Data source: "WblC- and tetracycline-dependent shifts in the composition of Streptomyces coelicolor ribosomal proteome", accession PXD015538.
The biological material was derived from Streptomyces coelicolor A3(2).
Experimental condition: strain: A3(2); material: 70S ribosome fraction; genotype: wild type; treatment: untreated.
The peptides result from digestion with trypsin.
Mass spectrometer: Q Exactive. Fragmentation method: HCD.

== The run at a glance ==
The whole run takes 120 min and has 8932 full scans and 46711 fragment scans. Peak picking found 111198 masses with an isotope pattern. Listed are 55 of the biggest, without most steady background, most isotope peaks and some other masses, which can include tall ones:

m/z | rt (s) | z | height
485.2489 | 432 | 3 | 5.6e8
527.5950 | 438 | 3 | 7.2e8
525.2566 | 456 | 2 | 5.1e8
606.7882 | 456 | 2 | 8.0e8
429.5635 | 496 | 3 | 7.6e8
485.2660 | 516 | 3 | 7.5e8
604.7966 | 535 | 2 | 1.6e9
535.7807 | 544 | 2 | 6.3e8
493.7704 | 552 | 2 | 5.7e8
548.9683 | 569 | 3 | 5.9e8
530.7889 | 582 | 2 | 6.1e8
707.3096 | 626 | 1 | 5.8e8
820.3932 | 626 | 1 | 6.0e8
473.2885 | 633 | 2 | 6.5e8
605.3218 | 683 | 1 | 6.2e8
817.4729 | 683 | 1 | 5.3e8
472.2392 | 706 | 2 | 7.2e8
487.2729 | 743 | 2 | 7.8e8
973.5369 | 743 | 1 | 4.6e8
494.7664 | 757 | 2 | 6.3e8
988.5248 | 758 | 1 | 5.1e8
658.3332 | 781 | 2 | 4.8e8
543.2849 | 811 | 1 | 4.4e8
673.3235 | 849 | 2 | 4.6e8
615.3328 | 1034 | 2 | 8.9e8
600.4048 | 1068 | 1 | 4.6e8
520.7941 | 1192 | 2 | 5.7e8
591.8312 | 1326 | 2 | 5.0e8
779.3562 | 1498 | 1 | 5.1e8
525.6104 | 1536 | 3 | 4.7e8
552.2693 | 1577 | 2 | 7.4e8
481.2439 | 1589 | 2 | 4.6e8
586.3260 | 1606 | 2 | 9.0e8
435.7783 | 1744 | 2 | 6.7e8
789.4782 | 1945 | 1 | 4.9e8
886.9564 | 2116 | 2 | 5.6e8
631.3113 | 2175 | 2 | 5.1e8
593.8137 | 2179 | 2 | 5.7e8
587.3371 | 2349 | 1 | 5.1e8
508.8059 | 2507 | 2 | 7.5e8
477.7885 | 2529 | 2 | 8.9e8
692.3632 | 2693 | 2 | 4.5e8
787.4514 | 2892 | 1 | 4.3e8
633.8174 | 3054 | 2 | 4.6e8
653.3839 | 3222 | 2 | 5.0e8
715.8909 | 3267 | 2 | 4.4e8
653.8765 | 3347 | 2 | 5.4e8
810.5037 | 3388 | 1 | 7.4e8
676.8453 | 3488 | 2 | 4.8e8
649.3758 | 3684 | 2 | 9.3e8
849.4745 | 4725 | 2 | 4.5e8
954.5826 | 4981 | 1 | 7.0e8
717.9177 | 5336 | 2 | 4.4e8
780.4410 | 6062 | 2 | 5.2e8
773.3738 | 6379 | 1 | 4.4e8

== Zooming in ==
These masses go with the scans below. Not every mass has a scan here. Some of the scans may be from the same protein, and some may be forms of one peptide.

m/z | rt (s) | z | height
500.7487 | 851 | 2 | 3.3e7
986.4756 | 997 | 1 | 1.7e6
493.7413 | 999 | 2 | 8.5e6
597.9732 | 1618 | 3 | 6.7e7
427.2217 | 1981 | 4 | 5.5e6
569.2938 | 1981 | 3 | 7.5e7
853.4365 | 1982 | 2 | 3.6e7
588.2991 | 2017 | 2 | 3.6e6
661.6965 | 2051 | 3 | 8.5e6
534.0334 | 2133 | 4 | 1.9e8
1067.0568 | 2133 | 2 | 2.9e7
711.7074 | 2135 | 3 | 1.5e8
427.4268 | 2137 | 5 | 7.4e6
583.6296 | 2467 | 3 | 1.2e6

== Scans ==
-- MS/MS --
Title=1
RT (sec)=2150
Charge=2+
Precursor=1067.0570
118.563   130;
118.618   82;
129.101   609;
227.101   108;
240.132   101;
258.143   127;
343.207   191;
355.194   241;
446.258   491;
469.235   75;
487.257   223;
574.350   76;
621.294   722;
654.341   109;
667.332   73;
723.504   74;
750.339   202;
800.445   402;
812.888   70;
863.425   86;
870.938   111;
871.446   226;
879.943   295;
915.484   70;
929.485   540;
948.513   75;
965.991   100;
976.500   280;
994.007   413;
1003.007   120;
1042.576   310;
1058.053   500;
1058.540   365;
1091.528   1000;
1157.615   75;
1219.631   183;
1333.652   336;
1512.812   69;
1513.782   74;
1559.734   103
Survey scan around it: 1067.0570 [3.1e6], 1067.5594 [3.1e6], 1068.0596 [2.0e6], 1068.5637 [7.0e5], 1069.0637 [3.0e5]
Peak annotations:
| m/z | ion |
|---|---|
| 446.258 | y4 |
| 574.350 | y5 |
| 800.445 | y7 |
| 1042.576 | y9 |
| 1157.615 | y10 |
| 1512.812 | y13 |
| 343.207 | b3 |
| 621.294 | b5 |
| 750.339 | b6 |
| 863.425 | b7 |
| 976.500 | b8 |
| 1091.528 | b9 |
| 1219.631 | b10 |
| 1333.652 | b11 |
| 667.332 | b11++ |
| 1559.734 | b13 |
| 879.943 | b15++ |
| 929.485 | b16++ |
| 994.007 | b17++ |
| 129.101 | y1-H2O |
| 258.143 | y2-H2O |
| 870.938 | b15-H2O++ |
| 871.446 | b15-NH3++ |
| 948.513 | a8 |
| 1058.053 | prec-H2O++ |
| 1058.540 | prec-NH3++ |
| 227.101 | int. PE |
| 355.194 | int. PEK |
| 469.235 | int. KNPE |
| 654.341 | int. PEKAVE |
Suggested sequence: SVRYDELLDKNPEKAVEK (firm)
Source protein: Large ribosomal subunit protein uL13 (rplM, Q53874)

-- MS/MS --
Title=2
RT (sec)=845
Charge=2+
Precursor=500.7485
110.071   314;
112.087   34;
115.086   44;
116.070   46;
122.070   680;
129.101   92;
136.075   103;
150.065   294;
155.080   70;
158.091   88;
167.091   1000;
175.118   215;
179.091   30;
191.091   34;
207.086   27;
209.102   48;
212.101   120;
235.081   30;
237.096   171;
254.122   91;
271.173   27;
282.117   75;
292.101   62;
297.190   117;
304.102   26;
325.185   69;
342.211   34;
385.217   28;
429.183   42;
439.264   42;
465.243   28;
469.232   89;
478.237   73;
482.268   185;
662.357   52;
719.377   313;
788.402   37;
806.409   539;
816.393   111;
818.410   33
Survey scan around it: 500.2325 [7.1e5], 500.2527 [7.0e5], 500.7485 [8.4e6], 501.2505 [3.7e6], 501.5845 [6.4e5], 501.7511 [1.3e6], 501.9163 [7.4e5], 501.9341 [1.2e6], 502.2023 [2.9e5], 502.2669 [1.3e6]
Peak annotations:
| m/z | ion |
|---|---|
| 175.118 | y1 |
| 662.357 | y6 |
| 719.377 | y7 |
| 806.409 | y8 |
| 282.117 | b2 |
| 158.091 | y1-NH3 |
| 271.173 | y2-NH3 |
| 385.217 | y4-NH3 |
| 482.268 | y5-NH3 |
| 788.402 | y8-H2O |
| 167.091 | a1 |
| 254.122 | a2 |
| 155.080 | int. PG |
| 212.101 | int. PGG |
| 325.185 | int. PGGL |
| 110.071 | H immonium |
| 112.087 | R-NH3 immonium |
| 136.075 | Y immonium |
Suggested sequence: [Carbamidomethyl]-HSGYPGGLR (tentative); H[Carbamidomethyl]SGYPGGLR (speculative)
Source protein: Large ribosomal subunit protein uL13 (rplM, Q53874)

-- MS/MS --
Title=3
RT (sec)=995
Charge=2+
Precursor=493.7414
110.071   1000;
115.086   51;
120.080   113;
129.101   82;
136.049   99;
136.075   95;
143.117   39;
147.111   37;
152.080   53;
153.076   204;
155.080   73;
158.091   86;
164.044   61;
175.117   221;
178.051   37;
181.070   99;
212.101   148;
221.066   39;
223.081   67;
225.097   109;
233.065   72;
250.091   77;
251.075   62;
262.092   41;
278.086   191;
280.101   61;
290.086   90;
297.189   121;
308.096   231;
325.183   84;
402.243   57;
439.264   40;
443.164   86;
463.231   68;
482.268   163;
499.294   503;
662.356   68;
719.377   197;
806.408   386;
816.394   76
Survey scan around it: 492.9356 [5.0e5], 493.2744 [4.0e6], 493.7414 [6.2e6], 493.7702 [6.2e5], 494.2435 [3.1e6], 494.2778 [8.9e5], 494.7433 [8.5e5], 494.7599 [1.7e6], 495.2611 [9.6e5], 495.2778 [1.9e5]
Peak annotations:
| m/z | ion |
|---|---|
| 175.117 | y1 |
| 402.243 | y4 |
| 499.294 | y5 |
| 662.356 | y6 |
| 719.377 | y7 |
| 806.408 | y8 |
| 181.070 | b1 |
| 158.091 | y1-NH3 |
| 482.268 | y5-NH3 |
| 250.091 | b2-H2O |
| 153.076 | a1 |
| 155.080 | int. PG |
| 212.101 | int. PGG |
| 325.183 | int. PGGL |
| 110.071 | H immonium |
| 136.075 | Y immonium |
Suggested sequence: [Carbamyl]-HSGYPGGLR (good)
Source protein: Large ribosomal subunit protein uL13 (rplM, Q53874)

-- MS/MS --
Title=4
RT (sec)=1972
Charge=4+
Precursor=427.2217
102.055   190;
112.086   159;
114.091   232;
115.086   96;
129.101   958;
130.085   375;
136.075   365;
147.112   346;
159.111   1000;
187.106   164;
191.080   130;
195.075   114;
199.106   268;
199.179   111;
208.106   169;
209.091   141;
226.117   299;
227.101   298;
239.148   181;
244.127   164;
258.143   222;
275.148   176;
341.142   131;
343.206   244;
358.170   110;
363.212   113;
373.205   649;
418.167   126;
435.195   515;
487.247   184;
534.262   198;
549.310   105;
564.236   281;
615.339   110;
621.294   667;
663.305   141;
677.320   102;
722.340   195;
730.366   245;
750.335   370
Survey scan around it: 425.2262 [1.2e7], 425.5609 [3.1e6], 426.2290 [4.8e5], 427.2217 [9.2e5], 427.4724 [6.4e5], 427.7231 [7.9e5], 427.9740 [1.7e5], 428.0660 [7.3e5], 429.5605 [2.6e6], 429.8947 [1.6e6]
Relative to scan 1, this peptide measures about 427.24 Da lighter. Shared peaks include that scan's b3, b5 and b6. Shifted by that mass: scan 1's y5 to 147.112 (y1 here), y7 to 373.205 (y3 here), y9 to 615.339 (y5 here), y10 to 730.366 (y6 here).
Peak annotations:
| m/z | ion |
|---|---|
| 147.112 | y1 |
| 373.205 | y3 |
| 487.247 | y4 |
| 244.127 | y4++ |
| 615.339 | y5 |
| 730.366 | y6 |
| 187.106 | b2 |
| 343.206 | b3 |
| 621.294 | b5 |
| 750.335 | b6 |
| 129.101 | y1-H2O |
| 130.085 | y1-NH3 |
| 258.143 | y2-H2O |
| 159.111 | a2 |
| 722.340 | a6 |
| 199.106 | int. PE-CO |
| 209.091 | int. PE-H2O |
| 227.101 | int. PE |
| 341.142 | int. NPE |
| 358.170 | int. DKN |
| 435.195 | int. RYD |
| 534.262 | int. VRYD |
| 564.236 | int. RYDE |
| 102.055 | E immonium |
| 112.086 | R-NH3 immonium |
| 136.075 | Y immonium |
Suggested sequence: SVRYDELLDKNPEK (firm)
Source protein: Large ribosomal subunit protein uL13 (rplM, Q53874)

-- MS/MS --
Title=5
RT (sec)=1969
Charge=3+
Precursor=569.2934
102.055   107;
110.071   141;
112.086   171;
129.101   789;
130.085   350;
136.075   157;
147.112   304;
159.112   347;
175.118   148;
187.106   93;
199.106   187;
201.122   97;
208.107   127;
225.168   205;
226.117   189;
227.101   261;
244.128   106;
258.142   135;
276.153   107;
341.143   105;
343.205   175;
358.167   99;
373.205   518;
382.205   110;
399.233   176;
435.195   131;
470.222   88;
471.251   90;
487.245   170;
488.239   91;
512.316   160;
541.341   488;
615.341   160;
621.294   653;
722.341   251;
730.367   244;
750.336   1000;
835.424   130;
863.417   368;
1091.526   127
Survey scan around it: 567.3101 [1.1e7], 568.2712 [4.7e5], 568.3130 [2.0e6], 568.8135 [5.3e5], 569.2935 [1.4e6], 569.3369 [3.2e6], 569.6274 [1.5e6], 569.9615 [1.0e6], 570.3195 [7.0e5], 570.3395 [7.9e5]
The same neutral mass as scan 4, in a different charge state and at about the same time. The peaks in common include that scan's b5, b6, y1, y3, y4, y4++, y5 and y6.
Peak annotations:
| m/z | ion |
|---|---|
| 147.112 | y1 |
| 276.153 | y2 |
| 373.205 | y3 |
| 487.245 | y4 |
| 244.128 | y4++ |
| 615.341 | y5 |
| 730.367 | y6 |
| 187.106 | b2 |
| 343.205 | b3 |
| 621.294 | b5 |
| 750.336 | b6 |
| 863.417 | b7 |
| 1091.526 | b9 |
| 129.101 | y1-H2O |
| 130.085 | y1-NH3 |
| 258.142 | y2-H2O |
| 470.222 | y4-NH3 |
| 159.112 | a2 |
| 722.341 | a6 |
| 835.424 | a7 |
| 199.106 | int. PE-CO |
| 227.101 | int. PE |
| 341.143 | int. NPE |
| 358.167 | int. DKN |
| 435.195 | int. RYD |
| 471.251 | int. LDKN |
| 102.055 | E immonium |
| 112.086 | R-NH3 immonium |
| 136.075 | Y immonium |
Suggested sequence: SVRYDELLDKNPEK (firm)
Source protein: Large ribosomal subunit protein uL13 (rplM, Q53874)

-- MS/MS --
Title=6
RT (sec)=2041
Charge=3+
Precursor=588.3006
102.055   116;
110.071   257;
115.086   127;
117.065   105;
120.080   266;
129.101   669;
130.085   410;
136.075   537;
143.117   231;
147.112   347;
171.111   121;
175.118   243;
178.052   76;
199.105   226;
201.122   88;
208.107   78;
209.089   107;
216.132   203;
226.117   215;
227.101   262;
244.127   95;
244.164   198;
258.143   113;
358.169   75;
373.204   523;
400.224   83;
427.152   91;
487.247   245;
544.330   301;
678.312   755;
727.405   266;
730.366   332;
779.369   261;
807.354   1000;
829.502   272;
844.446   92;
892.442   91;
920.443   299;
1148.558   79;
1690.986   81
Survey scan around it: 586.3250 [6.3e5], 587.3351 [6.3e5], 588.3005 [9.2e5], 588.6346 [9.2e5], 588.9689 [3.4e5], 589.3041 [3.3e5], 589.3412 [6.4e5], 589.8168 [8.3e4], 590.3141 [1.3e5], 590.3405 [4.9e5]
Compared with scan 5, the neutral mass is about 57.02 Da heavier. Shared peaks include scan 5's y1, y3, y4 and y6. Shifted by that mass: scan 5's b2 to 244.127, b3 to 400.224, b5 to 678.312, b6 to 807.354, b7 to 920.443.
Peak annotations:
| m/z | ion |
|---|---|
| 147.112 | y1 |
| 373.204 | y3 |
| 487.247 | y4 |
| 730.366 | y6 |
| 244.127 | b2 |
| 400.224 | b3 |
| 678.312 | b5 |
| 807.354 | b6 |
| 920.443 | b7 |
| 1148.558 | b9 |
| 129.101 | y1-H2O |
| 130.085 | y1-NH3 |
| 258.143 | y2-H2O |
| 226.117 | b2-H2O |
| 117.065 | a1 |
| 216.132 | a2 |
| 892.442 | a7 |
| 199.105 | int. PE-CO |
| 209.089 | int. PE-H2O |
| 227.101 | int. PE |
| 358.169 | int. DKN |
| 102.055 | E immonium |
| 136.075 | Y immonium |
Suggested sequence: [Carbamidomethyl]-SVRYDELLDKNPEK (fair)
Source protein: Large ribosomal subunit protein uL13 (rplM, Q53874), if the peptide is right

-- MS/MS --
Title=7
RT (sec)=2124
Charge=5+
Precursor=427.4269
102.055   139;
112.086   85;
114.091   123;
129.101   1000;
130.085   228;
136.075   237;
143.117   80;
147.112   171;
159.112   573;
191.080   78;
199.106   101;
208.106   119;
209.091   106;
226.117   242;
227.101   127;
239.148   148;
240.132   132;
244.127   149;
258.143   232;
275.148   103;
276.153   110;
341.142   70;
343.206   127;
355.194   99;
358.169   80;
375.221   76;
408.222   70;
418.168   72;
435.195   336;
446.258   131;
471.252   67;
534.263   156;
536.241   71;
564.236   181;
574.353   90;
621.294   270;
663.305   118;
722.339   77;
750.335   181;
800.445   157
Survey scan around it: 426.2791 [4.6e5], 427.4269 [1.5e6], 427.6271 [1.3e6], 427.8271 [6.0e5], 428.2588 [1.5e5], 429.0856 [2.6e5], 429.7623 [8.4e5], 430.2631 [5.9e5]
The same neutral mass as scan 1, at another charge and at about the same time. Recurring here: that scan's b3, b5, b6, y4, y5 and y7.
Peak annotations:
| m/z | ion |
|---|---|
| 147.112 | y1 |
| 276.153 | y2 |
| 375.221 | y3 |
| 446.258 | y4 |
| 574.353 | y5 |
| 800.445 | y7 |
| 343.206 | b3 |
| 621.294 | b5 |
| 750.335 | b6 |
| 129.101 | y1-H2O |
| 130.085 | y1-NH3 |
| 258.143 | y2-H2O |
| 159.112 | a2 |
| 722.339 | a6 |
| 341.142 | int. NPE |
| 355.194 | int. PEK |
| 358.169 | int. DKN |
| 435.195 | int. RYD |
| 471.252 | int. LDKN |
| 534.263 | int. VRYD |
| 564.236 | int. RYDE |
| 102.055 | E immonium |
| 112.086 | R-NH3 immonium |
| 136.075 | Y immonium |
Suggested sequence: SVRYDELLDKNPEKAVEK (firm)
Source protein: Large ribosomal subunit protein uL13 (rplM, Q53874)

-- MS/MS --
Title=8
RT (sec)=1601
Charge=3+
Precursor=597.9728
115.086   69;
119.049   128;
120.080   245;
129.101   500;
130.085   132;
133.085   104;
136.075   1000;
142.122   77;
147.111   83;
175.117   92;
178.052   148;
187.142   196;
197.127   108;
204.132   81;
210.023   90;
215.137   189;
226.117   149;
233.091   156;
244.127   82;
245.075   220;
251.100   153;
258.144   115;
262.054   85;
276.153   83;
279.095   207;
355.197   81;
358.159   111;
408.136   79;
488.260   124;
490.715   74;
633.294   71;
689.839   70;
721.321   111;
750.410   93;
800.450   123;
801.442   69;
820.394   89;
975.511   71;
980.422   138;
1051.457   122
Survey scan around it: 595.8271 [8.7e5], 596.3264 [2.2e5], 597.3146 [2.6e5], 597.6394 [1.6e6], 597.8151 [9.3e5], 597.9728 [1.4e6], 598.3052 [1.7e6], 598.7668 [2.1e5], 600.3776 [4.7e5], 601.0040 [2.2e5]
Peak annotations:
| m/z | ion |
|---|---|
| 147.111 | y1 |
| 276.153 | y2 |
| 800.450 | y7 |
| 279.095 | b2 |
| 408.136 | b3 |
| 129.101 | y1-H2O |
| 130.085 | y1-NH3 |
| 258.144 | y2-H2O |
| 251.100 | a2 |
| 355.197 | int. PEK |
| 358.159 | int. DEL |
| 136.075 | Y immonium |
Suggested sequence: YDELLDKNPEKAVEK picked at isotope +1 (good)
Source protein: Large ribosomal subunit protein uL13 (rplM, Q53874)

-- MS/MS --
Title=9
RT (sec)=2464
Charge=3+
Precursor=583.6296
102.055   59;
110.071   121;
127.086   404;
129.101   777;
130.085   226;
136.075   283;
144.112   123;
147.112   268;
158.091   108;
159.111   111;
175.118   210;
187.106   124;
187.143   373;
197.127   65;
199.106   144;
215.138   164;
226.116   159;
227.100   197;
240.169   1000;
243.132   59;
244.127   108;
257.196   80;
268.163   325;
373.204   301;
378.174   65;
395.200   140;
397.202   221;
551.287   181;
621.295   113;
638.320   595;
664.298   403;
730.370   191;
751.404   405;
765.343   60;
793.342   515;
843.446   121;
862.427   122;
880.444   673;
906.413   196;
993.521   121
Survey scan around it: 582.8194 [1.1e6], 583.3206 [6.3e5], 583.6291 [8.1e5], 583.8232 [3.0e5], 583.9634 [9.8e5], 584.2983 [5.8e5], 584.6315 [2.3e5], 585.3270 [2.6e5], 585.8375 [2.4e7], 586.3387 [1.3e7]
Compared with scan 5, the neutral mass is about 43.01 Da heavier. Shared peaks include that scan's y1, y3, y4++ and y6. Shifted by that mass: scan 5's b5 to 664.298, b6 to 793.342, b7 to 906.413.
Peak annotations:
| m/z | ion |
|---|---|
| 147.112 | y1 |
| 373.204 | y3 |
| 187.106 | y3++ |
| 244.127 | y4++ |
| 730.370 | y6 |
| 843.446 | y7 |
| 664.298 | b5 |
| 793.342 | b6 |
| 906.413 | b7 |
| 129.101 | y1-H2O |
| 130.085 | y1-NH3 |
| 765.343 | a6 |
| 102.055 | E immonium |
| 136.075 | Y immonium |
Suggested sequence: [Carbamyl]-SVRYDELLDKNPEK (fair)
Source protein: Large ribosomal subunit protein uL13 (rplM, Q53874), if the peptide is right

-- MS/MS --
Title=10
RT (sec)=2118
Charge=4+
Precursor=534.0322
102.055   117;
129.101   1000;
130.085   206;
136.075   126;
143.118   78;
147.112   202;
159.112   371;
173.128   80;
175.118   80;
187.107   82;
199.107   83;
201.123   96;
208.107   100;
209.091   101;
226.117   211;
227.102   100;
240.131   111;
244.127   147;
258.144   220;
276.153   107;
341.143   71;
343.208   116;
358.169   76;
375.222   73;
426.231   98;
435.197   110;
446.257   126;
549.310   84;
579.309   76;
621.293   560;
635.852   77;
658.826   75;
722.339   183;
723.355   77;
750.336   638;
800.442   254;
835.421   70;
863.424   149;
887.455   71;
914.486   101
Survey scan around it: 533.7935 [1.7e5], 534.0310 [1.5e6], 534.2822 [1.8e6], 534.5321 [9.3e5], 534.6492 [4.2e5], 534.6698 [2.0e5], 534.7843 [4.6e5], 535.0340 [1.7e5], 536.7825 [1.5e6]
Same neutral mass as scan 1, in a different charge state. The peaks in common include that scan's b3, b5, b6, b7, y4 and y7.
Peak annotations:
| m/z | ion |
|---|---|
| 147.112 | y1 |
| 276.153 | y2 |
| 375.222 | y3 |
| 446.257 | y4 |
| 800.442 | y7 |
| 914.486 | y8 |
| 579.309 | y10++ |
| 635.852 | y11++ |
| 187.107 | b2 |
| 343.208 | b3 |
| 621.293 | b5 |
| 750.336 | b6 |
| 863.424 | b7 |
| 129.101 | y1-H2O |
| 130.085 | y1-NH3 |
| 258.144 | y2-H2O |
| 887.455 | y15-NH3++ |
| 658.826 | b11-NH3++ |
| 835.421 | b14-H2O++ |
| 159.112 | a2 |
| 722.339 | a6 |
| 199.107 | int. PE-CO |
| 209.091 | int. PE-H2O |
| 227.102 | int. PE |
| 244.127 | int. DK |
| 341.143 | int. NPE |
| 358.169 | int. DKN |
| 426.231 | int. PEKA |
| 435.197 | int. RYD |
| 102.055 | E immonium |
| 136.075 | Y immonium |
Suggested sequence: SVRYDELLDKNPEKAVEK (firm)
Source protein: Large ribosomal subunit protein uL13 (rplM, Q53874)

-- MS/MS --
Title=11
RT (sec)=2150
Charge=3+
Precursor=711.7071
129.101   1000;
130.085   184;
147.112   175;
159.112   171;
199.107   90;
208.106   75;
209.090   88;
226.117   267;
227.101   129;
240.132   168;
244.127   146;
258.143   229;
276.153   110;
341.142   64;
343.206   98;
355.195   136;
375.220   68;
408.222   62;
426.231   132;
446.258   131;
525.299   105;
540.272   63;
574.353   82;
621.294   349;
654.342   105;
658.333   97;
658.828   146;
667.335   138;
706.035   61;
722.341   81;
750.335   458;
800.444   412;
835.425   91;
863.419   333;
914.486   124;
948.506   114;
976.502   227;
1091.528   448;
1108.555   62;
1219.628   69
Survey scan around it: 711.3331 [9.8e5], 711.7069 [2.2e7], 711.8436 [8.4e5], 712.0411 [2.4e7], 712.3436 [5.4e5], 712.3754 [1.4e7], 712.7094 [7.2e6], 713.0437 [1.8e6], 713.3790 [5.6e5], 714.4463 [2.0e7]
The same neutral mass as scan 1, at another charge and at about the same time. The peaks in common include scan 1's b7, b8, b9, b10, b11++, y4, y5 and y7.
Peak annotations:
| m/z | ion |
|---|---|
| 147.112 | y1 |
| 276.153 | y2 |
| 375.220 | y3 |
| 446.258 | y4 |
| 574.353 | y5 |
| 800.444 | y7 |
| 914.486 | y8 |
| 343.206 | b3 |
| 621.294 | b5 |
| 750.335 | b6 |
| 863.419 | b7 |
| 976.502 | b8 |
| 1091.528 | b9 |
| 1219.628 | b10 |
| 667.335 | b11++ |
| 129.101 | y1-H2O |
| 130.085 | y1-NH3 |
| 258.143 | y2-H2O |
| 658.333 | b11-H2O++ |
| 658.828 | b11-NH3++ |
| 835.425 | b14-H2O++ |
| 159.112 | a2 |
| 722.341 | a6 |
| 948.506 | a8 |
| 706.035 | prec-NH3+++ |
| 199.107 | int. PE-CO |
| 209.090 | int. PE-H2O |
| 227.101 | int. PE |
| 244.127 | int. DK |
| 341.142 | int. NPE |
| 355.195 | int. PEK |
| 426.231 | int. PEKA |
| 525.299 | int. PEKAV |
| 654.342 | int. PEKAVE |
Suggested sequence: SVRYDELLDKNPEKAVEK (firm)
Source protein: Large ribosomal subunit protein uL13 (rplM, Q53874)

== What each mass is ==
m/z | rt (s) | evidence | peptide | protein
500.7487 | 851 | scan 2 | [Carbamidomethyl]-HSGYPGGLR (site uncertain) | rplM
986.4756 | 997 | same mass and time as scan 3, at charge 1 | [Carbamyl]-HSGYPGGLR | rplM
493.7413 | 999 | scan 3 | [Carbamyl]-HSGYPGGLR | rplM
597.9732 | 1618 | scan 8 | YDELLDKNPEKAVEK picked at isotope +1 | rplM
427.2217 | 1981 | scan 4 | SVRYDELLDKNPEK | rplM
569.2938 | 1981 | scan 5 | SVRYDELLDKNPEK | rplM
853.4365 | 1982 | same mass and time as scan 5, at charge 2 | SVRYDELLDKNPEK | rplM
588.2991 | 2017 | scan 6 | [Carbamidomethyl]-SVRYDELLDKNPEK (uncertain) | rplM, if the peptide is right
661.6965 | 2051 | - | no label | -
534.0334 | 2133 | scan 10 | SVRYDELLDKNPEKAVEK | rplM
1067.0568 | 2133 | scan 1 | SVRYDELLDKNPEKAVEK | rplM
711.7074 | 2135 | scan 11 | SVRYDELLDKNPEKAVEK | rplM
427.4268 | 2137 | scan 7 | SVRYDELLDKNPEKAVEK | rplM
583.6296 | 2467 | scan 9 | [Carbamyl]-SVRYDELLDKNPEK (uncertain) | rplM, if the peptide is right

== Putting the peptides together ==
- Scans 1, 2, 3, 4, 5, 7, 8, 10 and 11: 4 peptides of Large ribosomal subunit protein uL13 (rplM, Q53874). These scans cover residues 77-103 of its 147 residues. Scans 6 and 9 may belong here too.